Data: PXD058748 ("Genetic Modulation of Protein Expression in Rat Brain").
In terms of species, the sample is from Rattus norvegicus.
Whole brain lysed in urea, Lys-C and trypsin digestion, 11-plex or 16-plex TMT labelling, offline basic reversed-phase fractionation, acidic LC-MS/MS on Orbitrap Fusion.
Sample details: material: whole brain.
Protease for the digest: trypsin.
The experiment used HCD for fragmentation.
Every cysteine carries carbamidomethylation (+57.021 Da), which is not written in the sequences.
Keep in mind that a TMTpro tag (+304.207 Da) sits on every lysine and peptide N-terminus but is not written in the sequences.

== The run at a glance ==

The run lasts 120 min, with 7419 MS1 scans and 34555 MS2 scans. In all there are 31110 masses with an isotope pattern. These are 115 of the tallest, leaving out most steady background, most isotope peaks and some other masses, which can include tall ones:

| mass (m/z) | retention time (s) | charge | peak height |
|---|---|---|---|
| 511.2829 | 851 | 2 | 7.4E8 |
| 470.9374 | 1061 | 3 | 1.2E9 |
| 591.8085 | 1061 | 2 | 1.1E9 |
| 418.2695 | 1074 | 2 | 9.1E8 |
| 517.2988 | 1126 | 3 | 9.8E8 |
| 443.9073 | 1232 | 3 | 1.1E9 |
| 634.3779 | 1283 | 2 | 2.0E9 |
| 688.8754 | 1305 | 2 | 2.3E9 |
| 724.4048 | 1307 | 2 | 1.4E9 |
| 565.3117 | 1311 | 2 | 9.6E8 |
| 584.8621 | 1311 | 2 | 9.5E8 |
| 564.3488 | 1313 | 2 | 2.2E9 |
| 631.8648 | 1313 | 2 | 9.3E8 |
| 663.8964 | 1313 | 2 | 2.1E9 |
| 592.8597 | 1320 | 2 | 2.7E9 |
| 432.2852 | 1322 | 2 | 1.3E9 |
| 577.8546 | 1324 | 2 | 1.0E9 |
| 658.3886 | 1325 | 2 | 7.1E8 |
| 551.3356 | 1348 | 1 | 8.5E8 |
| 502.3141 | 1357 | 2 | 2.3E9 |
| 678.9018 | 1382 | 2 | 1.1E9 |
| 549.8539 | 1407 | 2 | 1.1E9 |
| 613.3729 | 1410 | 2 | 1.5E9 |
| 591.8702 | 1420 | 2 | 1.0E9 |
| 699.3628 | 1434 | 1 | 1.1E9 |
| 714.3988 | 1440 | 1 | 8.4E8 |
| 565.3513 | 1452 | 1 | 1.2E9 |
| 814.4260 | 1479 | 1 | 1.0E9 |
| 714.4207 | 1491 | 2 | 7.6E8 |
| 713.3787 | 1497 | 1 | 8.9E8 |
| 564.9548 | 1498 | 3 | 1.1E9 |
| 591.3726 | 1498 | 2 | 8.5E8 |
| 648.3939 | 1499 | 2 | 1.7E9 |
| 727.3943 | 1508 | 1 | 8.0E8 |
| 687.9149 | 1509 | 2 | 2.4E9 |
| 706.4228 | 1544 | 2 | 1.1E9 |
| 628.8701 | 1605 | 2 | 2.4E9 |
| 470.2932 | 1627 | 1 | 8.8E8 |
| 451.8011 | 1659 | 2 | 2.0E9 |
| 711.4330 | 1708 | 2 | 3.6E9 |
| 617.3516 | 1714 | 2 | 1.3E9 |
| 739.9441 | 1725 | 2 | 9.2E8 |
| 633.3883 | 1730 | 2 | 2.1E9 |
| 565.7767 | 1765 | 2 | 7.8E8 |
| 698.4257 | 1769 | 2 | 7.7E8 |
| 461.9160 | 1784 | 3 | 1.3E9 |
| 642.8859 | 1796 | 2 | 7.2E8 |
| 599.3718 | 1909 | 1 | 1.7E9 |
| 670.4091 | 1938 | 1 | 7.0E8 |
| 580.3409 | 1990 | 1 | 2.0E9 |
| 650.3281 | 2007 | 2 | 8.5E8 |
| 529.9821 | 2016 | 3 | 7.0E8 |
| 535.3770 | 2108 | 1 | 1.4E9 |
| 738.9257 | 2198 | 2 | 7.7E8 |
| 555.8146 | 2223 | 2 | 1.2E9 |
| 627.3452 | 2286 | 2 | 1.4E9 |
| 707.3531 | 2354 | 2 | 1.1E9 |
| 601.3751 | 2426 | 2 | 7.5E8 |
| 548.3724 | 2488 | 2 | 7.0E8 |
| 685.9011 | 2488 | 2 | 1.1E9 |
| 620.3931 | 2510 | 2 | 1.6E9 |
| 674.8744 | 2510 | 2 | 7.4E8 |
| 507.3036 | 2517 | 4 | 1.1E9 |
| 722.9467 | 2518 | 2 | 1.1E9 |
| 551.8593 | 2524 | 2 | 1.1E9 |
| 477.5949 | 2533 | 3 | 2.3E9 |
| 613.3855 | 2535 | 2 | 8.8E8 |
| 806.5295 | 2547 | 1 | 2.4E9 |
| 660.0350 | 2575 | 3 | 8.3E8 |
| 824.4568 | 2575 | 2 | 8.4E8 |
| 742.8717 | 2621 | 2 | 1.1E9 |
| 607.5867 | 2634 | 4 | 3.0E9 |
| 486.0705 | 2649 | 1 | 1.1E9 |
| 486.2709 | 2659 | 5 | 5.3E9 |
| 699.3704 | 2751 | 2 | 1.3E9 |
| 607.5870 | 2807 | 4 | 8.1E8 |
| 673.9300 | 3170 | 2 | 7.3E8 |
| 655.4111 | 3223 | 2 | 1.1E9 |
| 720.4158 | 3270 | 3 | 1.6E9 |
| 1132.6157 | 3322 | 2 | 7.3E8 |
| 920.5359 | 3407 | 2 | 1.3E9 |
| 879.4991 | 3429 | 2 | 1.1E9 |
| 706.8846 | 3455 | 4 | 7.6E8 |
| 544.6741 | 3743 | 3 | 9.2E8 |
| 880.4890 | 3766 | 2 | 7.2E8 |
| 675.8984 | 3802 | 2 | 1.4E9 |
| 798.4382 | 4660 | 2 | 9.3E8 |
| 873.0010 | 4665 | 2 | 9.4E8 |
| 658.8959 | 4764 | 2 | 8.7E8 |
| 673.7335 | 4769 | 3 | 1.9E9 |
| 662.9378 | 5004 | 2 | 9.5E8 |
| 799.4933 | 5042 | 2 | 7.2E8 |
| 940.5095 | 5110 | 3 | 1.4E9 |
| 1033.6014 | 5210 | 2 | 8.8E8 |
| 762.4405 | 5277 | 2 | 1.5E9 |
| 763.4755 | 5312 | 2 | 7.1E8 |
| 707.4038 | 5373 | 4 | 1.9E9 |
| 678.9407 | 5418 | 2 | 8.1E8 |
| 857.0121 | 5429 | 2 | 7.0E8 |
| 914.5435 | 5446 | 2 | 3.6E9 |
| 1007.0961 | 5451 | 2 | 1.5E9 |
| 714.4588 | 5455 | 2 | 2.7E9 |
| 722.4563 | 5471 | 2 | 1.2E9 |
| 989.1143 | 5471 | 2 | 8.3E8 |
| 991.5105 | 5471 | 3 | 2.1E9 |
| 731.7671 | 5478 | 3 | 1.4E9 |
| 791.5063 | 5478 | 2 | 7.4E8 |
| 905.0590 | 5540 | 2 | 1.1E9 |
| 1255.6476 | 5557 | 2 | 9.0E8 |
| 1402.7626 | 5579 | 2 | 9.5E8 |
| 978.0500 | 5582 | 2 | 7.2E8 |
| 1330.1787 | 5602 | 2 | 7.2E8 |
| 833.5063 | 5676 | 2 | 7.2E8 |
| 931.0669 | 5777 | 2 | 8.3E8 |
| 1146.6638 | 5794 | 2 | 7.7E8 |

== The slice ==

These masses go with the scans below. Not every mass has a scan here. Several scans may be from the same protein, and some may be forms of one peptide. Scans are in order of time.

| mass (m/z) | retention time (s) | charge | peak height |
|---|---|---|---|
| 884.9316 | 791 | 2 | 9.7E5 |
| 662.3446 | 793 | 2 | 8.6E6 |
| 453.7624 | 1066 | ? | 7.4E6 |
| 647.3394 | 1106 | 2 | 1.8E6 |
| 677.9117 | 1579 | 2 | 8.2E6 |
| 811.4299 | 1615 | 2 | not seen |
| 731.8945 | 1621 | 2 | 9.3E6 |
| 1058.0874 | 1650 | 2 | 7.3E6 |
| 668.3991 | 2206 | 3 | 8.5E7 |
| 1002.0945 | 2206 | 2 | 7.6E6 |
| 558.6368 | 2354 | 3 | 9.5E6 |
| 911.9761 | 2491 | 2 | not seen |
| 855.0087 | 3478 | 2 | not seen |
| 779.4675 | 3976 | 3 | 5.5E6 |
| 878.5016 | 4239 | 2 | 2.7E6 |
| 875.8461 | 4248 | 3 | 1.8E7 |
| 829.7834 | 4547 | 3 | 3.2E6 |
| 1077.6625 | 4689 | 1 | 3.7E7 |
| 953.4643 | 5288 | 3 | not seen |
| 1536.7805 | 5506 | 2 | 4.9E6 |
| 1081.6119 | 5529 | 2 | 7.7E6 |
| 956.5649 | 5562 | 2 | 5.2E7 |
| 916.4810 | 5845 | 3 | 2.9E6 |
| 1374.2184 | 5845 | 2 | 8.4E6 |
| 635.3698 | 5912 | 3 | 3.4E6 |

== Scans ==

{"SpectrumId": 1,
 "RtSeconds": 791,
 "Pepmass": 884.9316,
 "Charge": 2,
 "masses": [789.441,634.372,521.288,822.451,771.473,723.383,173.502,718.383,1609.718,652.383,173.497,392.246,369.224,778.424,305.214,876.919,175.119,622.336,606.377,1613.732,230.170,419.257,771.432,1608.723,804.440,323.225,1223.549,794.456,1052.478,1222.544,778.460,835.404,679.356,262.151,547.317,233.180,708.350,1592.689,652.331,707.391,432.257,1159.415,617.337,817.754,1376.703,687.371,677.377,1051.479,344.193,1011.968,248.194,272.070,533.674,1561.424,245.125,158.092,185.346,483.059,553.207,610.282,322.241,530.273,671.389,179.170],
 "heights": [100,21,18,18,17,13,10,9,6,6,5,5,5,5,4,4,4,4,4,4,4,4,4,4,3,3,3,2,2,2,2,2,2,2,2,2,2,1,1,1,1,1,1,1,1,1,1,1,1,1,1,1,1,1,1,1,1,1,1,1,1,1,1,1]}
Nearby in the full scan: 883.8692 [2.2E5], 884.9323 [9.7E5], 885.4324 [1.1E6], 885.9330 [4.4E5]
Assigned peaks: 158.09 (y1-NH3); 175.12 (y1); 245.13 (y2-NH3); 262.15 (y2); 305.21 (whole tag); 344.19 (y3-NH3); 419.26 (b1); 432.26 (y4); 547.32 (b2); 617.34 (y6); 679.36 (a3); 718.38 (y7); 835.40 (b4); 1051.48 (b6); 1222.54 (y11); 1223.55 (y11 13C)
Candidates:
1. NQCQTDTANAVSR (fairly high, 90%)
From: Growth factor receptor-bound protein 10 (Grb10, P0CE43)

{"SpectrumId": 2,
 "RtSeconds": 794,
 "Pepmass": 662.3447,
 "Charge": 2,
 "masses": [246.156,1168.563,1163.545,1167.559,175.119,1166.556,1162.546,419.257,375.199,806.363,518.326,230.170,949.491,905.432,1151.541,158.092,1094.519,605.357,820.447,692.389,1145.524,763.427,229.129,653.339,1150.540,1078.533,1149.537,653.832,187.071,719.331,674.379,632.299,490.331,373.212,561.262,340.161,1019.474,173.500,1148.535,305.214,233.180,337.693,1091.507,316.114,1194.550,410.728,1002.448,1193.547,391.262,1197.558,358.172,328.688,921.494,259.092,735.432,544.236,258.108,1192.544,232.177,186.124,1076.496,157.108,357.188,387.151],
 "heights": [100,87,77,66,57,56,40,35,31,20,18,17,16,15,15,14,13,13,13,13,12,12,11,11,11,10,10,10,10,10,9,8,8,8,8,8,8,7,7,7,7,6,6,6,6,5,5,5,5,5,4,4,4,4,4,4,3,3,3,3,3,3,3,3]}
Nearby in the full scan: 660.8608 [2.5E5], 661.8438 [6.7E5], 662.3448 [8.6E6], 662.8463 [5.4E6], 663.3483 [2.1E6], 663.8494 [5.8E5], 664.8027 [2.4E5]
Assigned peaks: 157.11 (y1-H2O); 158.09 (y1-NH3); 175.12 (y1); 187.07 (internal-GE); 229.13 (y2-NH3); 246.16 (y2); 258.11 (internal-AGE); 259.09 (internal-EE); 305.21 (whole tag); 316.11 (internal-GEE); 357.19 (y3-H2O); 358.17 (y3-NH3); 375.20 (y3); 387.15 (internal-AGEE); 391.26 (a1); 419.26 (b1); 490.33 (a2); 518.33 (b2); 544.24 (y5-NH3); 561.26 (y5); 605.36 (b3); 632.30 (y6); 653.34 (precursor-H2O^2); 653.83 (precursor-NH3^2); 674.38 (b4-H2O); 692.39 (b4); 719.33 (y7); 735.43 (a5); 763.43 (b5); 806.36 (y8); 820.45 (b6); 905.43 (y9); 921.49 (a7); 949.49 (b7); 1078.53 (b8)
Candidates:
1. NVSSAGEEAR (high, 99%)
From: Catenin delta 2 (Ctnnd2, F1M787)

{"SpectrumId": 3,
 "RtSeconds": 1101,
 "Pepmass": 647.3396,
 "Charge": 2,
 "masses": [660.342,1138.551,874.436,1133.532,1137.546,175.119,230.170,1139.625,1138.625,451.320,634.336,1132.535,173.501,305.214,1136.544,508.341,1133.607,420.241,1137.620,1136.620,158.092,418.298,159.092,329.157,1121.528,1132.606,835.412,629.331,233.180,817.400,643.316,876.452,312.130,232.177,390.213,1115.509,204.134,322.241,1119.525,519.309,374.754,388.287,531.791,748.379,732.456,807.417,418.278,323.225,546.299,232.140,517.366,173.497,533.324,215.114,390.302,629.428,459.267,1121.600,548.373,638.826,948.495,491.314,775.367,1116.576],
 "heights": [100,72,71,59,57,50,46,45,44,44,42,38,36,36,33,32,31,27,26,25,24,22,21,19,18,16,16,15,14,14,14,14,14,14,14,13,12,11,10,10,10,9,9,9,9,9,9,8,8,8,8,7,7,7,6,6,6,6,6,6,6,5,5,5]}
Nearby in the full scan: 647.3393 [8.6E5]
Assigned peaks: 158.09 (y1-NH3); 175.12 (y1); 215.11 (y2-NH3); 232.14 (y2); 305.21 (whole tag); 329.16 (y3-NH3); 420.24 (b1); 459.27 (y4); 491.31 (a2); 519.31 (b2); 546.30 (y5); 634.34 (b3); 638.83 (precursor-NH3^2); 643.32 (y6-NH3); 660.34 (y6); 748.38 (b4); 775.37 (y7); 807.42 (a5); 817.40 (b5-H2O); 835.41 (b5); 874.44 (y8); 948.50 (b6)
Candidates:
1. DVDNSLNGR (high, 99%)
From: Zinc finger protein 536 (Zfp536, A0ABK0M1V5)

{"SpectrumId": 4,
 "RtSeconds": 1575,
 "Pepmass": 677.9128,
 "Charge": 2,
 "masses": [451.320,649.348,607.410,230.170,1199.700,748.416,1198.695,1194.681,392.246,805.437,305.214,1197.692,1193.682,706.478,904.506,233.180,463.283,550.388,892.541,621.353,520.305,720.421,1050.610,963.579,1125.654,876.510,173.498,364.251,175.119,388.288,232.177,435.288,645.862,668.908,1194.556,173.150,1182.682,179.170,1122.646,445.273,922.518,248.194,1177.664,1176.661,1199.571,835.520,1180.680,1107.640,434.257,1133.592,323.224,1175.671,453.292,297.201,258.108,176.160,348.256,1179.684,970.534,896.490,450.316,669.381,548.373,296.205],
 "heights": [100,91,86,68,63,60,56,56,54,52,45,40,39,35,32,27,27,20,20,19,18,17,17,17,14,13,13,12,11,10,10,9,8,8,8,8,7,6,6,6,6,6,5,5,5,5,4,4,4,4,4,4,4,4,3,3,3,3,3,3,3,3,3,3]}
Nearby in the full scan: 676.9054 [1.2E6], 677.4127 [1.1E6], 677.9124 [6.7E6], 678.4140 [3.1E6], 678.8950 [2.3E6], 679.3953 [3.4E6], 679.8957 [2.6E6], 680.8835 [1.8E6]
Assigned peaks: 258.11 (internal-AGE); 305.21 (whole tag); 364.25 (a1); 392.25 (b1); 435.29 (a2); 445.27 (b2-H2O); 451.32 (y1); 463.28 (b2); 520.31 (b3); 550.39 (y2); 607.41 (y3); 621.35 (a4); 649.35 (b4); 668.91 (precursor-H2O^2); 706.48 (y4); 720.42 (a5); 748.42 (b5); 805.44 (b6); 835.52 (y5); 876.51 (a7); 892.54 (y6); 904.51 (b7); 963.58 (y7)
Candidates:
1. SAGEVGVK (high, 99%)
From: Replication protein A subunit (Rpa1, Q7TP21)

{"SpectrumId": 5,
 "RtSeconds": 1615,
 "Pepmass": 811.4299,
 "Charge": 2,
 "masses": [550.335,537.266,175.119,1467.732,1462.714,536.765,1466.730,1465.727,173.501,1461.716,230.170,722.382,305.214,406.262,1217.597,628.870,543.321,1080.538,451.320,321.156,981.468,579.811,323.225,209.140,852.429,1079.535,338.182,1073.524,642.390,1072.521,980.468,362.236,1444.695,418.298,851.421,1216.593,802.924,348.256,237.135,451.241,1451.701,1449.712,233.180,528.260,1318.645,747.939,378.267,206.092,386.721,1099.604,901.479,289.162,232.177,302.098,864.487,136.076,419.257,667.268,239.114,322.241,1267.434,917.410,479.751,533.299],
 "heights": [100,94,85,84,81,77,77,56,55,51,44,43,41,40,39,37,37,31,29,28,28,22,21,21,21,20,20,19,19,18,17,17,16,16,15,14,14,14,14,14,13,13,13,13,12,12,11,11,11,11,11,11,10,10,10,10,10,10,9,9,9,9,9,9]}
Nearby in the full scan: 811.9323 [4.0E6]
Assigned peaks: 136.08 (immonium Y); 175.12 (y1); 302.10 (internal-EGD); 305.21 (whole tag); 321.16 (y2-NH3); 338.18 (y2); 378.27 (a1); 406.26 (b1); 536.77 (b7^2); 537.27 (b7^2 13C); 543.32 (b2); 550.34 (y4); 642.39 (b3); 722.38 (y6); 851.42 (y7); 980.47 (y8); 1072.52 (b7); 1073.52 (b7 13C); 1079.54 (y9); 1216.59 (y10)
Candidates:
1. THVEEGDIVYR (high, 99%)
From: Volume-regulated anion channel subunit LRRC8A (Lrrc8a, Q4V8I7)

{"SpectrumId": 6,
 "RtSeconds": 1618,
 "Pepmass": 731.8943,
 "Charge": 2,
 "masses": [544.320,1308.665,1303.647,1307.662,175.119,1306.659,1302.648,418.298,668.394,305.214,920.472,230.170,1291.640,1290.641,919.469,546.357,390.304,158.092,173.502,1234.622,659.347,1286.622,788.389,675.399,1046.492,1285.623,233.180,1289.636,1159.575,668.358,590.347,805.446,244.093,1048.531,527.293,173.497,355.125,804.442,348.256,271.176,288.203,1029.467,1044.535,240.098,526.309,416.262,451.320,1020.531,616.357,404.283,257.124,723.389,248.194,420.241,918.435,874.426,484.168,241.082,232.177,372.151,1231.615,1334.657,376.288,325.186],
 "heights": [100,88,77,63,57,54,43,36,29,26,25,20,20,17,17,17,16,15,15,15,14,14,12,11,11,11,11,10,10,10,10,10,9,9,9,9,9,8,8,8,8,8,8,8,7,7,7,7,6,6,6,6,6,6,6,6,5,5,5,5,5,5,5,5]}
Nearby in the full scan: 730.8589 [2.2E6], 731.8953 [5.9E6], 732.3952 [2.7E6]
Assigned peaks: 158.09 (y1-NH3); 175.12 (y1); 271.18 (y2-NH3); 288.20 (y2); 305.21 (whole tag); 372.15 (internal-DQQ); 390.30 (a1); 416.26 (y3); 418.30 (b1); 526.31 (y4-H2O); 527.29 (y4-NH3); 544.32 (y4); 546.36 (b2); 659.35 (y5); 675.40 (b3); 723.39 (precursor-NH3^2); 788.39 (y6); 804.44 (b4); 919.47 (b5)
Candidates:
1. LQEEDQQLR (high, 99%)
From: Growth factor receptor-bound protein 10 (Grb10, P0CE43)

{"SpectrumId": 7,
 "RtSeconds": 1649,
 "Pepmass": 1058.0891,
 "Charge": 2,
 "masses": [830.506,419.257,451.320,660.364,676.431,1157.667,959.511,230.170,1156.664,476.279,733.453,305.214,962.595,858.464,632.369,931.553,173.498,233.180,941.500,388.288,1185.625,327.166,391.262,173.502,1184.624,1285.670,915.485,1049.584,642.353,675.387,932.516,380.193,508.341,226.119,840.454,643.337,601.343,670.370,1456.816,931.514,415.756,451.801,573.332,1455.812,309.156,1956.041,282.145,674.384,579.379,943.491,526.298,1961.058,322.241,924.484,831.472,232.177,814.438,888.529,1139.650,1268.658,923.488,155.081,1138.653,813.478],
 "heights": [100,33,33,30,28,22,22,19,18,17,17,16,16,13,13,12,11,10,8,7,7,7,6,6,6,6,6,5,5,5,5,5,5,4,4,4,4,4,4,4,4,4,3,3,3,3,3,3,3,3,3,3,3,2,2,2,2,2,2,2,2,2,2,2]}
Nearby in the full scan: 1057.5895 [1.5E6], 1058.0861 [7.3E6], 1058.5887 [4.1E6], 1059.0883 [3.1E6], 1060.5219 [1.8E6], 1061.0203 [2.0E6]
Assigned peaks: 155.08 (internal-GP); 226.12 (internal-PQ); 282.15 (internal-PSP); 305.21 (whole tag); 309.16 (internal-TPQ-H2O); 327.17 (internal-TPQ); 380.19 (internal-PGPQ); 391.26 (a1); 419.26 (b1); 451.32 (y1); 476.28 (b2); 573.33 (b3); 579.38 (y2); 632.37 (a4); 642.35 (b4-H2O); 643.34 (b4-NH3); 660.36 (b4); 676.43 (y3); 733.45 (y4); 813.48 (y5-NH3); 830.51 (y5); 840.45 (b6-H2O); 858.46 (b6); 931.51 (a7); 931.55 (y6); 941.50 (b7-H2O); 959.51 (b7); 1049.58 (precursor-NH3^2); 1138.65 (y8-H2O); 1139.65 (y8-H2O 13C); 1156.66 (y8); 1157.67 (y8 13C); 1184.62 (b9); 1185.63 (b9 13C); 1285.67 (b10); 1455.81 (y11); 1456.82 (y11 13C)
Candidates:
1. NGPSPTTPQTPGPQK (high, 99%)
From: Centrosomal protein 170B (Cep170b, D4A1G8)

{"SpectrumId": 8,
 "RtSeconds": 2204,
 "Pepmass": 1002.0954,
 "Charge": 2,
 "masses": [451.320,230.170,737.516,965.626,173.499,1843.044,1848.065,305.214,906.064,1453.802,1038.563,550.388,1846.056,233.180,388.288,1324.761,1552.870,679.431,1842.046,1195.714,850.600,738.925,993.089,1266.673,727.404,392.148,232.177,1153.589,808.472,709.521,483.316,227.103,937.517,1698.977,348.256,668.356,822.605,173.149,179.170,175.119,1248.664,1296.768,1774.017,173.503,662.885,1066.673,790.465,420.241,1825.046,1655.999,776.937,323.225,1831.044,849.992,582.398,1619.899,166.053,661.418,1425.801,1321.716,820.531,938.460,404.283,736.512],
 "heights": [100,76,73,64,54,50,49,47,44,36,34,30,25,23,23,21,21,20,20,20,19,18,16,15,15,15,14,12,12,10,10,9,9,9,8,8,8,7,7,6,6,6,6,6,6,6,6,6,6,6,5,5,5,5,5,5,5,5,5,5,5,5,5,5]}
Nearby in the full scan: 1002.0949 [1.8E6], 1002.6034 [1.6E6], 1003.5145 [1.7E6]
Assigned peaks: 305.21 (whole tag); 451.32 (y1); 550.39 (y2); 661.42 (y3-H2O); 662.89 (b6^2); 679.43 (y3); 709.52 (a1); 727.40 (b7^2); 737.52 (b1); 776.94 (b8^2); 790.47 (y4-H2O); 808.47 (y4); 822.61 (a2); 850.60 (b2); 937.52 (y5); 965.63 (b3); 993.09 (precursor-H2O^2); 1038.56 (y6); 1066.67 (b4); 1153.59 (y7); 1195.71 (b5); 1248.66 (y8-H2O); 1266.67 (y8); 1296.77 (a6); 1324.76 (b6); 1425.80 (a7); 1453.80 (b7); 1552.87 (b8)
Candidates:
1. KIDTEEEVK (high, 99%)
From: Rab GTPase-binding effector protein 1 (Rabep1, O35550)

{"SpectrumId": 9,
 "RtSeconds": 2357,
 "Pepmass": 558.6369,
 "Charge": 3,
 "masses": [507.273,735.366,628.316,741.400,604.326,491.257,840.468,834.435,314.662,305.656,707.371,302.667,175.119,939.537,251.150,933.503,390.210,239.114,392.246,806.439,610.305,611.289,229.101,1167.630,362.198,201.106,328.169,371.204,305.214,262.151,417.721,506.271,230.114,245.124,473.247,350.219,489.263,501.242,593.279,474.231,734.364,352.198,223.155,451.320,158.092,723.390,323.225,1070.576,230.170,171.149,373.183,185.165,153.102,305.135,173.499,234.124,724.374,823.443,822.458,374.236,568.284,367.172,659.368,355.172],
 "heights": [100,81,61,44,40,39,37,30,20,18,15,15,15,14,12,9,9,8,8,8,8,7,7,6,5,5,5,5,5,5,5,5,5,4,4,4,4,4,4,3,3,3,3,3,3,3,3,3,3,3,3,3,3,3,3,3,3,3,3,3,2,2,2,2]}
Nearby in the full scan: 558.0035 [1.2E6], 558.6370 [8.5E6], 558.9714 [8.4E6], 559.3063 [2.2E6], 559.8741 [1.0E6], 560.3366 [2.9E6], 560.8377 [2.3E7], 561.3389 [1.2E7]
Assigned peaks: 158.09 (y1-NH3); 175.12 (y1); 201.11 (internal-PM-CO); 223.16 (internal-LH-CO); 229.10 (internal-PM); 230.11 (internal-TQ); 239.11 (internal-HT); 245.12 (y2-NH3); 251.15 (internal-LH); 262.15 (y2); 305.21 (whole tag); 305.66 (y5-H2O^2); 314.66 (y5^2); 328.17 (internal-PMV); 350.22 (internal-VLH); 352.20 (internal-LHT); 362.20 (y6-H2O^2); 367.17 (internal-HTQ); 371.20 (y6^2); 373.18 (y3-NH3); 390.21 (y3); 392.25 (b1); 473.25 (y4-H2O); 474.23 (y4-NH3); 489.26 (b2-H2O); 491.26 (y4); 507.27 (b2); 604.33 (b3); 610.31 (y5-H2O); 611.29 (y5-NH3); 628.32 (y5); 707.37 (a4); 723.39 (y6-H2O); 724.37 (y6-NH3); 735.37 (b4); 741.40 (y6); 806.44 (a5); 822.46 (y7-H2O); 823.44 (y7-NH3); 834.44 (b5); 840.47 (y7); 933.50 (b6); 939.54 (y8); 1070.58 (y9); 1167.63 (y10)
Candidates:
1. SDPMVVLHTQSR (high, 99%)
From: Copine-9 (Cpne9, Q5BJS7)

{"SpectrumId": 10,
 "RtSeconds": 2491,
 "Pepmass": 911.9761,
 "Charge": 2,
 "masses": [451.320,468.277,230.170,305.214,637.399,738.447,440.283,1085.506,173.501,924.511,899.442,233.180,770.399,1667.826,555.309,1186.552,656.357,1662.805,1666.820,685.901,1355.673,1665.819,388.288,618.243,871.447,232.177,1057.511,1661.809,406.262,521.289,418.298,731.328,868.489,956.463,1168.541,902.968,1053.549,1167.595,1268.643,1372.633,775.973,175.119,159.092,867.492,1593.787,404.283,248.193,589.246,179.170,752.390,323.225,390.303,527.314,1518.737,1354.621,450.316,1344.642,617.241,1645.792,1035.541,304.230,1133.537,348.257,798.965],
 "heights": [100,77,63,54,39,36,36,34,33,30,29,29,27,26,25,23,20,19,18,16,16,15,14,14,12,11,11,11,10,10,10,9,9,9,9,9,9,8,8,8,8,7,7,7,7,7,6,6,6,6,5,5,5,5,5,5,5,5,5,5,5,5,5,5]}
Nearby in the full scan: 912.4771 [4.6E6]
Assigned peaks: 159.09 (immonium W); 305.21 (whole tag); 440.28 (a1); 451.32 (y1); 468.28 (b1); 527.31 (a2); 555.31 (b2); 637.40 (y2); 656.36 (b3); 738.45 (y3); 752.39 (b4-H2O); 770.40 (b4); 867.49 (y4); 871.45 (a5); 899.44 (b5); 902.97 (precursor-H2O^2); 924.51 (y5); 956.46 (b6); 1035.54 (y6-H2O); 1053.55 (y6); 1057.51 (a7); 1085.51 (b7); 1167.60 (y7); 1168.54 (b8-H2O); 1186.55 (b8); 1268.64 (y8); 1344.64 (a9); 1354.62 (b9-H2O); 1355.67 (y9); 1372.63 (b9)
Candidates:
1. YSTNEGETWK (high, 99%)
From: Sortilin-related receptor (Sorl1, P0DSP1)

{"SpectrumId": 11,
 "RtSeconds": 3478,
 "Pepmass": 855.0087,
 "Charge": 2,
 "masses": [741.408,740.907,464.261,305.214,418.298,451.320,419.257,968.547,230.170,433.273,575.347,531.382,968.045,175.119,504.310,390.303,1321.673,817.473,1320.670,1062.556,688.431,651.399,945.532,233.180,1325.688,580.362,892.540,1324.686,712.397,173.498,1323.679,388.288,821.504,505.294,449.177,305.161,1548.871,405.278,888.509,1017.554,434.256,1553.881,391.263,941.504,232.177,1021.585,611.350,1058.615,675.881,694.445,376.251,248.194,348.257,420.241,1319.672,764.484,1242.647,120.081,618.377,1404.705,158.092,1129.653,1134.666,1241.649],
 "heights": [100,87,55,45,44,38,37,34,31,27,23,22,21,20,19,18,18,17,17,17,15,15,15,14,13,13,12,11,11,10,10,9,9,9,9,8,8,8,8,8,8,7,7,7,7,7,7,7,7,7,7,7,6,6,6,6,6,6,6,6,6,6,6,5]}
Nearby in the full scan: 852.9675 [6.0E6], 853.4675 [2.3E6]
Assigned peaks: 305.21 (whole tag); 405.28 (a1); 433.27 (b1); 451.32 (y1); 504.31 (b2); 575.35 (b3); 580.36 (y2); 651.40 (y3); 688.43 (b4); 764.48 (y4); 817.47 (b5); 821.50 (y5); 888.51 (b6); 892.54 (y6); 945.53 (b7); 1021.59 (y7); 1058.62 (b8); 1129.65 (b9); 1134.67 (y8)
Candidates:
1. QAALEAGLAEK (high, 99%)
From: Valine--tRNA ligase, mitochondrial (Vars2, Q6MG21)

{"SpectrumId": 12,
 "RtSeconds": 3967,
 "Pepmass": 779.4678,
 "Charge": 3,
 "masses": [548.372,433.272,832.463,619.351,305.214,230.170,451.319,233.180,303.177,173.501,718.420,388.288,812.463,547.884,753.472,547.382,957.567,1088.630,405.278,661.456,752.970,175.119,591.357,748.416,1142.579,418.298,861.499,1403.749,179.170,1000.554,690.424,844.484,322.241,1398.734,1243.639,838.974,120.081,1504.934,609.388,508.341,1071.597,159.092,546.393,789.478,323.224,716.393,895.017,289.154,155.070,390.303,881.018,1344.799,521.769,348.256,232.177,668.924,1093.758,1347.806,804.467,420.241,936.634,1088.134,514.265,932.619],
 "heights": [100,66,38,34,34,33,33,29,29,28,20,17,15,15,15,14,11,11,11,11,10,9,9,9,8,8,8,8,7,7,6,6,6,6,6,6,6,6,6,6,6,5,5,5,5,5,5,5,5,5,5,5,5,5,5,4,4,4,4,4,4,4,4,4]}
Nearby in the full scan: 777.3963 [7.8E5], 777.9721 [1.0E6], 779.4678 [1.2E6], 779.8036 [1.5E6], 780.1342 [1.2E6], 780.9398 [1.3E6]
Assigned peaks: 159.09 (immonium W); 305.21 (whole tag); 405.28 (a1); 433.27 (b1); 451.32 (y1); 546.39 (internal-KL); 547.38 (y4^2); 547.88 (y4^2 13C); 548.37 (y2); 591.36 (a2); 619.35 (b2); 661.46 (y3); 668.92 (y7^2); 690.42 (a3); 718.42 (b3); 752.97 (y9^2); 753.47 (y9^2 13C); 804.47 (a4); 832.46 (b4); 844.48 (internal-PAAGDK); 895.02 (b11^2); 1000.55 (b6); 1071.60 (b7); 1093.76 (y4); 1243.64 (b9); 1504.93 (y9)
Candidates:
1. QWVNPAAGDKLPK (high, 99%)
From: Haptoglobin (Hp, P06866)

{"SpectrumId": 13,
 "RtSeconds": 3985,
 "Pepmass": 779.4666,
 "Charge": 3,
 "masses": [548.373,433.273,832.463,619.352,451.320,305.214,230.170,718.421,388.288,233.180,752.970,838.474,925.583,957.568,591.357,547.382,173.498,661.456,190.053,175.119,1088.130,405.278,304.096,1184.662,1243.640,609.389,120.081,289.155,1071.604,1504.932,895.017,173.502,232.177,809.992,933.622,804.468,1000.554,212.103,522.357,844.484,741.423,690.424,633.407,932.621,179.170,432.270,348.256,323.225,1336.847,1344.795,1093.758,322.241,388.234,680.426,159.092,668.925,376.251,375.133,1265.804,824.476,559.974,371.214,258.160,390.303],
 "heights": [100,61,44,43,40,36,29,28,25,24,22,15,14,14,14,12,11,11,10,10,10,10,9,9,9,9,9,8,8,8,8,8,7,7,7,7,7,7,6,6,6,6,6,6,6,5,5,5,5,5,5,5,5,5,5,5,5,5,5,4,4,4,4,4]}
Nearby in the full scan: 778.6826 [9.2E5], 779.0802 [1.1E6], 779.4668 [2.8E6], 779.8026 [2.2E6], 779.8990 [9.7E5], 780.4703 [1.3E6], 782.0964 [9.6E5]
The same precursor as scan 12 and at about the same time. The peaks in common include that scan's y1, y2, y3, y4, y4^2, y7^2, y9 and y9^2.
Assigned peaks: 159.09 (immonium W); 212.10 (internal-NP); 305.21 (whole tag); 405.28 (a1); 433.27 (b1); 451.32 (y1); 547.38 (y4^2); 548.37 (y2); 591.36 (a2); 619.35 (b2); 633.41 (y6^2); 661.46 (y3); 668.93 (y7^2); 690.42 (a3); 718.42 (b3); 752.97 (y9^2); 804.47 (a4); 809.99 (y10^2); 832.46 (b4); 838.47 (b10^2); 844.48 (internal-PAAGDK); 895.02 (b11^2); 1000.55 (b6); 1093.76 (y4); 1243.64 (b9); 1265.80 (y6); 1336.85 (y7); 1504.93 (y9)
Candidates:
1. QWVNPAAGDKLPK (high, 99%)
From: Haptoglobin (Hp, P06866)

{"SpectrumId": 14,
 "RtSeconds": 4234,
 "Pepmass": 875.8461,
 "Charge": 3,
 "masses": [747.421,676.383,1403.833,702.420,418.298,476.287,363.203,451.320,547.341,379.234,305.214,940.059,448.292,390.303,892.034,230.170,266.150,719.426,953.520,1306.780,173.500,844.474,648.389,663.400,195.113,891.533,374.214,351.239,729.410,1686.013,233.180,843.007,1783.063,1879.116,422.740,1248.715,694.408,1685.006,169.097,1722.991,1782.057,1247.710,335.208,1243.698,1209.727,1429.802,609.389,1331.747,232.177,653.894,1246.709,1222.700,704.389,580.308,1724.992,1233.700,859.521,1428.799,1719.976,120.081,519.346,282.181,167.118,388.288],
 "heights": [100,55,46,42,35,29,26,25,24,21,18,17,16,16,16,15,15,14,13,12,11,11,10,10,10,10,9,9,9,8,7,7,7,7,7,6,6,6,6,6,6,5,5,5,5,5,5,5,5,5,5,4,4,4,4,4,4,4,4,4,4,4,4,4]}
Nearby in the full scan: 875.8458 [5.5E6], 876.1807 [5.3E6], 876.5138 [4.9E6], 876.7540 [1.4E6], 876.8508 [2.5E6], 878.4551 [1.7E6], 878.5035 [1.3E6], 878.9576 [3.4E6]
Assigned peaks: 167.12 (internal-PP-CO); 169.10 (internal-AP); 195.11 (internal-PP); 266.15 (internal-APP); 282.18 (internal-PAL); 305.21 (whole tag); 363.20 (internal-APPP); 379.23 (internal-PPAL); 390.30 (a1); 418.30 (b1); 451.32 (y1); 476.29 (internal-PPPAL); 519.35 (a2); 547.34 (b2); 648.39 (a3); 653.89 (y9^2); 663.40 (y3); 676.38 (b3); 702.42 (y10^2); 719.43 (a4); 729.41 (b4-H2O); 747.42 (b4); 843.01 (y13^2); 844.47 (b5); 859.52 (y5); 891.53 (y14^2); 892.03 (y14^2 13C); 940.06 (y15^2); 1209.73 (y8); 1222.70 (b9); 1306.78 (y9); 1403.83 (y10); 1685.01 (y13); 1686.01 (y13 13C); 1782.06 (y14); 1783.06 (y14 13C); 1879.12 (y15)
Candidates:
1. LEEAPPPALPPPPRPVPDK (high, 99%)
From: Muscarinic acetylcholine receptor M4 (Chrm4, P08485)

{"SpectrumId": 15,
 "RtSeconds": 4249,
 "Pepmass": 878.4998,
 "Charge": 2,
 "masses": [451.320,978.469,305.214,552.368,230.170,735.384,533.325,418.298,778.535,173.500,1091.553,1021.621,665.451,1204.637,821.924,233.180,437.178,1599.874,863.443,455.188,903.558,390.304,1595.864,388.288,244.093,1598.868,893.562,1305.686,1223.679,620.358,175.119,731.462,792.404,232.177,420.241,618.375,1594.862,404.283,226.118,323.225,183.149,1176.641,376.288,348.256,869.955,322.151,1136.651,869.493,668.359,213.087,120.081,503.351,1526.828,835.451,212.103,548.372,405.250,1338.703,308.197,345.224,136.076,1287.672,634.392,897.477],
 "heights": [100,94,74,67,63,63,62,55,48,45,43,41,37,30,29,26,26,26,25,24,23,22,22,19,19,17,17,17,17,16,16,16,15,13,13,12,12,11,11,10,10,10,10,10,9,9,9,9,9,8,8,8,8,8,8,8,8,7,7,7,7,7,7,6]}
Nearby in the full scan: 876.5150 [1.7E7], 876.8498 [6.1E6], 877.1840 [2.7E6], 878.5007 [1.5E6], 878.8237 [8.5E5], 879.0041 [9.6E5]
Assigned peaks: 244.09 (internal-DGA); 305.21 (whole tag); 390.30 (a1); 418.30 (b1); 451.32 (y1); 533.33 (b2); 552.37 (y2); 620.36 (b3); 665.45 (y3); 735.38 (b4); 778.54 (y4); 792.40 (b5); 835.45 (a6); 863.44 (b6); 869.49 (precursor-H2O^2); 893.56 (y5); 978.47 (b7); 1021.62 (y7); 1091.55 (b8); 1136.65 (y8); 1176.64 (a9); 1204.64 (b9); 1223.68 (y9); 1287.67 (b10-H2O); 1305.69 (b10); 1338.70 (y10)
Candidates:
1. LDSDGADLLTK (high, 99%)
From: ubiquitinyl hydrolase 1 (Usp11, A0A8L2QN44)

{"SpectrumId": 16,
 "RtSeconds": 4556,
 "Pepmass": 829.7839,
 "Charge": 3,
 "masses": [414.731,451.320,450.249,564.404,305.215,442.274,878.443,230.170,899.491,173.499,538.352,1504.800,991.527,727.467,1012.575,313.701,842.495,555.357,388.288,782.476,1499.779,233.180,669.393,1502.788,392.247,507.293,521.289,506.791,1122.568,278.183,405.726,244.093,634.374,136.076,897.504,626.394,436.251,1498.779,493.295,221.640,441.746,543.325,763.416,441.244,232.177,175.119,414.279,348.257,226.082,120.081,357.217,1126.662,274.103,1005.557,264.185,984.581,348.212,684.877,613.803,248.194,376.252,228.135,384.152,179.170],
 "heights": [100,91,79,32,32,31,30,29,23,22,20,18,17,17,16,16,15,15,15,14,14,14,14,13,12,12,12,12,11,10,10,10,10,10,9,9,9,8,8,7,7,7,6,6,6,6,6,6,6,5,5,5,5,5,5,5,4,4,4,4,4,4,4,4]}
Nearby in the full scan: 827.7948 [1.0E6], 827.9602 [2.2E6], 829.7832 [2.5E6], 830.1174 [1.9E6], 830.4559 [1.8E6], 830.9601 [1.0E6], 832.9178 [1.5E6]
Assigned peaks: 136.08 (immonium Y); 221.64 (b1^2); 226.08 (internal-NE-H2O); 228.14 (internal-IN); 244.09 (internal-NE); 274.10 (internal-ASD); 278.18 (b2^2); 305.22 (whole tag); 313.70 (b3^2); 348.21 (b4-H2O^2); 357.22 (b4^2); 405.73 (b5-H2O^2); 414.28 (a1); 414.73 (b5^2); 441.24 (b6-H2O^2); 441.75 (b6-H2O^2 13C); 442.27 (b1); 450.25 (b6^2); 451.32 (y1); 506.79 (b7^2); 507.29 (b7^2 13C); 555.36 (b2); 564.40 (y2); 626.39 (b3); 684.88 (b10^2); 727.47 (y3); 842.50 (y4); 899.49 (b6); 984.58 (a7); 1005.56 (y5); 1012.58 (b7)
Candidates:
1. HLASDAIINENYDYLK (high, 99%)
From: Nuclear pore complex protein Nup98-Nup96 (Nup98, P49793)

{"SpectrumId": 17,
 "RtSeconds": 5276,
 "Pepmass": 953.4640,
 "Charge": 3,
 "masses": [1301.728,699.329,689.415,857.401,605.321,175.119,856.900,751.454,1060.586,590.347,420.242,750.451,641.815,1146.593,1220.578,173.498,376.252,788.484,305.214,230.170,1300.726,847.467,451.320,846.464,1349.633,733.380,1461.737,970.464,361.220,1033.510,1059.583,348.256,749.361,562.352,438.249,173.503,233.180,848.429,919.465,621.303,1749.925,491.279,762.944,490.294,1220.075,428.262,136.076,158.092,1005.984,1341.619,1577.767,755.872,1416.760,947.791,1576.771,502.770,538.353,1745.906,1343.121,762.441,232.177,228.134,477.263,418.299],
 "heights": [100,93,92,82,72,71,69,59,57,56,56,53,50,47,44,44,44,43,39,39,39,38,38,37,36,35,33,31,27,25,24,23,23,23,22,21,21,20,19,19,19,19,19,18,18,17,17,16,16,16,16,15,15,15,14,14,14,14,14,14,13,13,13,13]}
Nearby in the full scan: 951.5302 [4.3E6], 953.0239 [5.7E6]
Assigned peaks: 136.08 (immonium Y); 158.09 (y1-NH3); 175.12 (y1); 305.21 (whole tag); 361.22 (y3); 420.24 (b1); 438.25 (b5^2); 491.28 (b2); 502.77 (b6^2); 621.30 (y5); 641.82 (b8^2); 699.33 (b9^2); 749.36 (y6); 755.87 (b10^2); 848.43 (y7); 856.90 (b12^2); 857.40 (b12^2 13C); 919.47 (y8); 947.79 (precursor-NH3^3); 970.46 (b14^2); 1005.98 (b15^2); 1033.51 (y9); 1146.59 (y10); 1220.08 (y21^2); 1220.58 (y21^2 13C); 1461.74 (y13); 1576.77 (y14); 1577.77 (y14 13C)
Candidates:
1. DALRDEYDDLSDLNAVQMESVR (high, 99%)
From: Membrane-associated progesterone receptor component 2 (Pgrmc2, Q5XIU9)

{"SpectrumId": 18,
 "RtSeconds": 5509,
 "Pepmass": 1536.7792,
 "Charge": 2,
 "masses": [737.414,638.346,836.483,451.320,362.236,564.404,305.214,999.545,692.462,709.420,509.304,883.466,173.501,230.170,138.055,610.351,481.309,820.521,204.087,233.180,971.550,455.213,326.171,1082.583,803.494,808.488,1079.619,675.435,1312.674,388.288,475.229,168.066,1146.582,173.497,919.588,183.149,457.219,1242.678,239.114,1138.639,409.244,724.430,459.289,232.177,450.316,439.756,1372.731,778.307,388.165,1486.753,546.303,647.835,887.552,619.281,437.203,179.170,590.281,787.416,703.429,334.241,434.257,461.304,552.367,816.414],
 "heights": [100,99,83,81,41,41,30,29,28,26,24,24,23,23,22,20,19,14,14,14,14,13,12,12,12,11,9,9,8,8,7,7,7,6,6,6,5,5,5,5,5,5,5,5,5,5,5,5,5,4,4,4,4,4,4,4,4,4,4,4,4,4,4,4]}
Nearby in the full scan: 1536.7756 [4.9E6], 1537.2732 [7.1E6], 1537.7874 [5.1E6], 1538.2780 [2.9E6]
Assigned peaks: 305.21 (whole tag); 326.17 (internal-PID); 334.24 (a1); 362.24 (b1); 388.17 (internal-CVQ); 451.32 (y1); 455.21 (internal-EPID); 481.31 (a2); 509.30 (b2); 564.40 (y2); 610.35 (a3); 638.35 (b3); 675.44 (y3-NH3); 692.46 (y3); 709.42 (a4); 737.41 (b4); 778.31 (internal-PIDEYC); 803.49 (y4-NH3); 808.49 (a5); 820.52 (y4); 836.48 (b5); 919.59 (y5); 971.55 (a6); 999.55 (b6); 1079.62 (y6); 1082.58 (b7-CH4SO); 1146.58 (b7); 1242.68 (y7); 1312.67 (b9-CH4SO); 1486.75 (y9)
Candidates:
1. GFEVVYM(ox)TEPIDEYCVQQLK (high, 99%)
From: Heat shock protein HSP 90-beta (Hsp90ab1, P34058)

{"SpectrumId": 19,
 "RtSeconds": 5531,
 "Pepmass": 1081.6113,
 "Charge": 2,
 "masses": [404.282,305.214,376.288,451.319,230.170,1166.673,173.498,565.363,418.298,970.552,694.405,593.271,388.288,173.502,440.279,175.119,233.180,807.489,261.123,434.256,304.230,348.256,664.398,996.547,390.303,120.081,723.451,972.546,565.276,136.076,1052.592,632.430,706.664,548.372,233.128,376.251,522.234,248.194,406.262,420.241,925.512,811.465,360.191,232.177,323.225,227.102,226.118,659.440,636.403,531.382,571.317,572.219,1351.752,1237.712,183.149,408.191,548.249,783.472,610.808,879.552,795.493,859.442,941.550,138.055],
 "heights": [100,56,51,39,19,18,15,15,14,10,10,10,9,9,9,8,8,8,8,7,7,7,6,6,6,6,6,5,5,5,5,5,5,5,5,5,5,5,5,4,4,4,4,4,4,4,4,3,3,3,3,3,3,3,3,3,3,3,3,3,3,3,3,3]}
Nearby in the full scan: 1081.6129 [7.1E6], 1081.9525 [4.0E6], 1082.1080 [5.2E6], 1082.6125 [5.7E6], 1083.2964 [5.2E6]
Assigned peaks: 120.08 (immonium F); 136.08 (immonium Y); 233.13 (internal-PY-CO); 261.12 (internal-PY); 305.21 (whole tag); 360.19 (internal-PVY); 376.29 (a1); 404.28 (b1); 408.19 (internal-PYF); 451.32 (y1); 522.23 (internal-PYFN); 565.36 (y2); 593.27 (internal-PYFNA); 636.40 (a3); 664.40 (b3); 694.41 (y3); 783.47 (a4); 807.49 (y4); 811.47 (b4); 925.51 (b5); 970.55 (y5); 996.55 (b6); 1052.59 (y6-NH3); 1166.67 (y7); 1237.71 (y8); 1351.75 (y9)
Candidates:
1. VPYFNAPVYLENK (high, 99%)
From: H/ACA ribonucleoprotein complex subunit 1 (Gar1, Q6AYA1)

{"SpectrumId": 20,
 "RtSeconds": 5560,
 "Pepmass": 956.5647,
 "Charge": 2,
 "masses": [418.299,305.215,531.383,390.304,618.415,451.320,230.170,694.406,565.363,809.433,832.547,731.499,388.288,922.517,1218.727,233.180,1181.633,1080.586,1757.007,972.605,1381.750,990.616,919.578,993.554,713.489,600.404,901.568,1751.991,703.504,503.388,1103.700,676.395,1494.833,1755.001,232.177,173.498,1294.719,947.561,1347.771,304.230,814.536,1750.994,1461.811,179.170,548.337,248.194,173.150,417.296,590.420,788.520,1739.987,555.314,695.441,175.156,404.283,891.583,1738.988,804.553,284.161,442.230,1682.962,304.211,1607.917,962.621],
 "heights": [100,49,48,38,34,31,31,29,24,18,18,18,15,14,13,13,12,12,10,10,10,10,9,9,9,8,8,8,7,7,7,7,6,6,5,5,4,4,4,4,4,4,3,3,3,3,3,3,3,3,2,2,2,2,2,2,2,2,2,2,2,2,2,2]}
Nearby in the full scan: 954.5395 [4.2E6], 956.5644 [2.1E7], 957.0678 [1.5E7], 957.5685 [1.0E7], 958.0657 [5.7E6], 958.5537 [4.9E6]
Assigned peaks: 305.22 (whole tag); 390.30 (a1); 418.30 (b1); 451.32 (y1); 503.39 (a2); 531.38 (b2); 548.34 (y2-NH3); 565.36 (y2); 590.42 (a3); 600.40 (b3-H2O); 618.42 (b3); 676.40 (y3-H2O); 694.41 (y3); 703.50 (a4); 713.49 (b4-H2O); 731.50 (b4); 804.55 (a5); 809.43 (y4); 814.54 (b5-H2O); 832.55 (b5); 891.58 (a6); 901.57 (b6-H2O); 919.58 (b6); 922.52 (y5); 947.56 (precursor-H2O^2); 962.62 (a7); 972.61 (b7-H2O); 990.62 (b7); 993.55 (y6); 1080.59 (y7); 1103.70 (b8); 1181.63 (y8); 1218.73 (b9); 1294.72 (y9); 1347.77 (b10); 1381.75 (y10); 1461.81 (b11); 1494.83 (y11)
Candidates:
1. LISLTSALDENK (high, 99%)
From: Mitochondrial proton/calcium exchanger protein (Letm1, Q5XIN6)

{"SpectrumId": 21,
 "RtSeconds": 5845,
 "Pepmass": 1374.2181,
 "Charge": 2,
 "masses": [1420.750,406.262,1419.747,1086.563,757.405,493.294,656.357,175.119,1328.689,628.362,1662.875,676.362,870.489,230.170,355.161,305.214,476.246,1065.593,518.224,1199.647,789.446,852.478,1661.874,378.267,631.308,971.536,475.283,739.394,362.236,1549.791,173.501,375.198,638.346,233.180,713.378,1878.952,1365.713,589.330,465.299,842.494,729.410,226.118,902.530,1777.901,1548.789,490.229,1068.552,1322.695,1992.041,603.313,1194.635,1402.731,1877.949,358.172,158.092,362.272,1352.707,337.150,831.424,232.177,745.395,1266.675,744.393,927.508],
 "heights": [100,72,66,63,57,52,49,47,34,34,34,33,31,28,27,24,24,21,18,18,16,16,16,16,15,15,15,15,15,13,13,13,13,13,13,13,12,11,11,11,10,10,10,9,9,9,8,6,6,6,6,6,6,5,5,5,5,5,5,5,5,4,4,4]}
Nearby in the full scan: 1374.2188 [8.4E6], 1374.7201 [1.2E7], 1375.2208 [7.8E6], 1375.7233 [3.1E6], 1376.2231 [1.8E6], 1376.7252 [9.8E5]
Assigned peaks: 158.09 (y1-NH3); 175.12 (y1); 226.12 (internal-PGA); 305.21 (whole tag); 355.16 (internal-EPGA); 358.17 (y3-NH3); 375.20 (y3); 378.27 (a1); 406.26 (b1); 465.30 (a2); 475.28 (b2-H2O); 476.25 (y4); 493.29 (b2); 518.22 (internal-PGAEY); 589.33 (y5); 628.36 (a3); 631.31 (internal-PGAEYI); 638.35 (b3-H2O); 656.36 (b3); 676.36 (y6); 729.41 (a4); 739.39 (b4-H2O); 757.41 (b4); 789.45 (y7); 842.49 (a5); 852.48 (b5-H2O); 870.49 (b5); 902.53 (y8); 971.54 (b6); 1065.59 (y9); 1068.55 (b7-H2O); 1086.56 (b7); 1194.64 (y10); 1199.65 (b8); 1322.70 (y12); 1328.69 (b9); 1365.71 (precursor-NH3^2); 1402.73 (y13-NH3); 1419.75 (y13); 1420.75 (y13 13C); 1548.79 (y14); 1549.79 (y14 13C); 1661.87 (y15); 1877.95 (y17)
Candidates:
1. TSYTLTDLEPGAEYIISITAER (high, 99%)
From: Tenascin-R (Tnr, Q05546)

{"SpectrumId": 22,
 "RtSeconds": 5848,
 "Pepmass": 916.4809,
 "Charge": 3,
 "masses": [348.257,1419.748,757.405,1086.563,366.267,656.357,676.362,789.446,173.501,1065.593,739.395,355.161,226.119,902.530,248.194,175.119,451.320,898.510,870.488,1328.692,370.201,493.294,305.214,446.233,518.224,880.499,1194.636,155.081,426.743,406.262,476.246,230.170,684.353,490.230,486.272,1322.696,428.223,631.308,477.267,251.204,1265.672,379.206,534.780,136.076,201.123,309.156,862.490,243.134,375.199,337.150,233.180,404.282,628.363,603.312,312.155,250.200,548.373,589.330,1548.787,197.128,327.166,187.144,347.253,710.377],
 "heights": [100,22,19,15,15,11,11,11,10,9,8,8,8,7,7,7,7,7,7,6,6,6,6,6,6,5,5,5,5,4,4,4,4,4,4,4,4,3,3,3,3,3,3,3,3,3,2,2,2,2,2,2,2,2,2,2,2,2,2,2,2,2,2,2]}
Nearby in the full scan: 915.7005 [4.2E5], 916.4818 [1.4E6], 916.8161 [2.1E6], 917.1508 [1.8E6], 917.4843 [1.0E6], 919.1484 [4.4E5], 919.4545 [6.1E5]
Same neutral mass as scan 21, in a different charge state and at about the same time. The peaks in common include that scan's y6, y7, y8, y9, y10, y12, y13 and y14.
Assigned peaks: 136.08 (immonium Y); 175.12 (y1); 226.12 (internal-PGA); 305.21 (whole tag); 355.16 (internal-EPGA); 375.20 (y3); 406.26 (b1); 476.25 (y4); 493.29 (b2); 518.22 (internal-PGAEY); 589.33 (y5); 628.36 (a3); 631.31 (internal-PGAEYI); 656.36 (b3); 676.36 (y6); 710.38 (y13^2); 739.40 (b4-H2O); 757.41 (b4); 789.45 (y7); 870.49 (b5); 902.53 (y8); 1065.59 (y9); 1086.56 (b7); 1194.64 (y10); 1265.67 (y11); 1322.70 (y12); 1328.69 (b9); 1419.75 (y13); 1548.79 (y14)
Candidates:
1. TSYTLTDLEPGAEYIISITAER (high, 99%)
From: Tenascin-R (Tnr, Q05546)

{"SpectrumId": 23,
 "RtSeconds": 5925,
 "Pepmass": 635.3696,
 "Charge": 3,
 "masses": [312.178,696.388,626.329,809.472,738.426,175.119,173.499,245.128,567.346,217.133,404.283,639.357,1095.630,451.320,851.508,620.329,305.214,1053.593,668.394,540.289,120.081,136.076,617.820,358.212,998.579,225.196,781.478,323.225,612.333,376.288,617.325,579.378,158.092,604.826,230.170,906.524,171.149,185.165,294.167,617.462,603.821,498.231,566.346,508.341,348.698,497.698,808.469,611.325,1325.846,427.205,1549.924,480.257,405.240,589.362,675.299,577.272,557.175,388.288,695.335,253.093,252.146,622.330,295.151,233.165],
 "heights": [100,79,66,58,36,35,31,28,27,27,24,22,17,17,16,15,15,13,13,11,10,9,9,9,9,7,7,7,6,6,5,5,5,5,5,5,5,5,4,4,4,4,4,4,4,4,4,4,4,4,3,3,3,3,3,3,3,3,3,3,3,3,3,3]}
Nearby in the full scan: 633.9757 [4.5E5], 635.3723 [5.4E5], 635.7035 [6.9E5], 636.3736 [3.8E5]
Assigned peaks: 120.08 (immonium F); 136.08 (immonium Y); 158.09 (y1-NH3); 175.12 (y1); 217.13 (internal-PF-CO); 245.13 (internal-PF); 253.09 (internal-DH); 294.17 (y2-H2O); 295.15 (y2-NH3); 305.21 (whole tag); 312.18 (y2); 358.21 (internal-LPF); 376.29 (a1); 404.28 (b1); 427.21 (y3); 540.29 (y4); 567.35 (b2); 622.33 (y5-NH3); 639.36 (y5); 668.39 (a3); 696.39 (b3); 738.43 (y6); 781.48 (a4); 809.47 (b4); 851.51 (y7); 906.52 (b5); 998.58 (y8); 1053.59 (b6); 1095.63 (y9)
Candidates:
1. VYELPFIVVLDHR (high, 99%)
From: Diacylglycerol lipase-beta (Daglb, P0C1S9)

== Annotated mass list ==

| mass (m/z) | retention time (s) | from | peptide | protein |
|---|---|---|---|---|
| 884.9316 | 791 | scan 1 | NQCQTDTANAVSR | Grb10 |
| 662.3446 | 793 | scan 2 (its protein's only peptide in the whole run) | NVSSAGEEAR | Ctnnd2 (rests on one peptide) |
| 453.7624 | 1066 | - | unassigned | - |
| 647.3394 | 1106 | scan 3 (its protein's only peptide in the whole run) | DVDNSLNGR | Zfp536 (rests on one peptide) |
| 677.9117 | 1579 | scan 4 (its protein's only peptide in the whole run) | SAGEVGVK | Rpa1 (rests on one peptide) |
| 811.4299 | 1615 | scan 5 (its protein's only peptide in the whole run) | THVEEGDIVYR | Lrrc8a (rests on one peptide) |
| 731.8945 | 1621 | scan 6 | LQEEDQQLR | Grb10 |
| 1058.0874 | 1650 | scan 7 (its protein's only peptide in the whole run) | NGPSPTTPQTPGPQK | Cep170b (rests on one peptide) |
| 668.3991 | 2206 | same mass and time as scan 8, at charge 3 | KIDTEEEVK | Rabep1 |
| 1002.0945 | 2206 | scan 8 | KIDTEEEVK | Rabep1 |
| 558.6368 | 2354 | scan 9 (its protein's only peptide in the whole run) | SDPMVVLHTQSR | Cpne9 (rests on one peptide) |
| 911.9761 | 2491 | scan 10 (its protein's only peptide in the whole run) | YSTNEGETWK | Sorl1 (rests on one peptide) |
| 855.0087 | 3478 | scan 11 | QAALEAGLAEK | Vars2 |
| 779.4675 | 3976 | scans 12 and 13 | QWVNPAAGDKLPK | Hp |
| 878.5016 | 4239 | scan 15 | LDSDGADLLTK | Usp11 |
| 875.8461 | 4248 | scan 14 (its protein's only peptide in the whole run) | LEEAPPPALPPPPRPVPDK | Chrm4 (rests on one peptide) |
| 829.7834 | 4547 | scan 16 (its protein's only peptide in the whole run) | HLASDAIINENYDYLK | Nup98 (rests on one peptide) |
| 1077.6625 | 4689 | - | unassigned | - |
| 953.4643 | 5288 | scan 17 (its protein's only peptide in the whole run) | DALRDEYDDLSDLNAVQMESVR | Pgrmc2 (rests on one peptide) |
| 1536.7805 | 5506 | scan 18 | GFEVVYM(ox)TEPIDEYCVQQLK | Hsp90ab1 |
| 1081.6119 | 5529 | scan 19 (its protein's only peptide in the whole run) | VPYFNAPVYLENK | Gar1 (rests on one peptide) |
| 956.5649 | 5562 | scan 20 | LISLTSALDENK | Letm1 |
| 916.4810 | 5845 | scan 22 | TSYTLTDLEPGAEYIISITAER | Tnr |
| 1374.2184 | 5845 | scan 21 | TSYTLTDLEPGAEYIISITAER | Tnr |
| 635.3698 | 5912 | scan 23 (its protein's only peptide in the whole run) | VYELPFIVVLDHR | Daglb (rests on one peptide) |

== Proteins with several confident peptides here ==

- Scans 1 and 6: 2 peptides of Growth factor receptor-bound protein 10 (Grb10, P0CE43). These scans cover residues 69-77 and 148-160 of its 599 residues.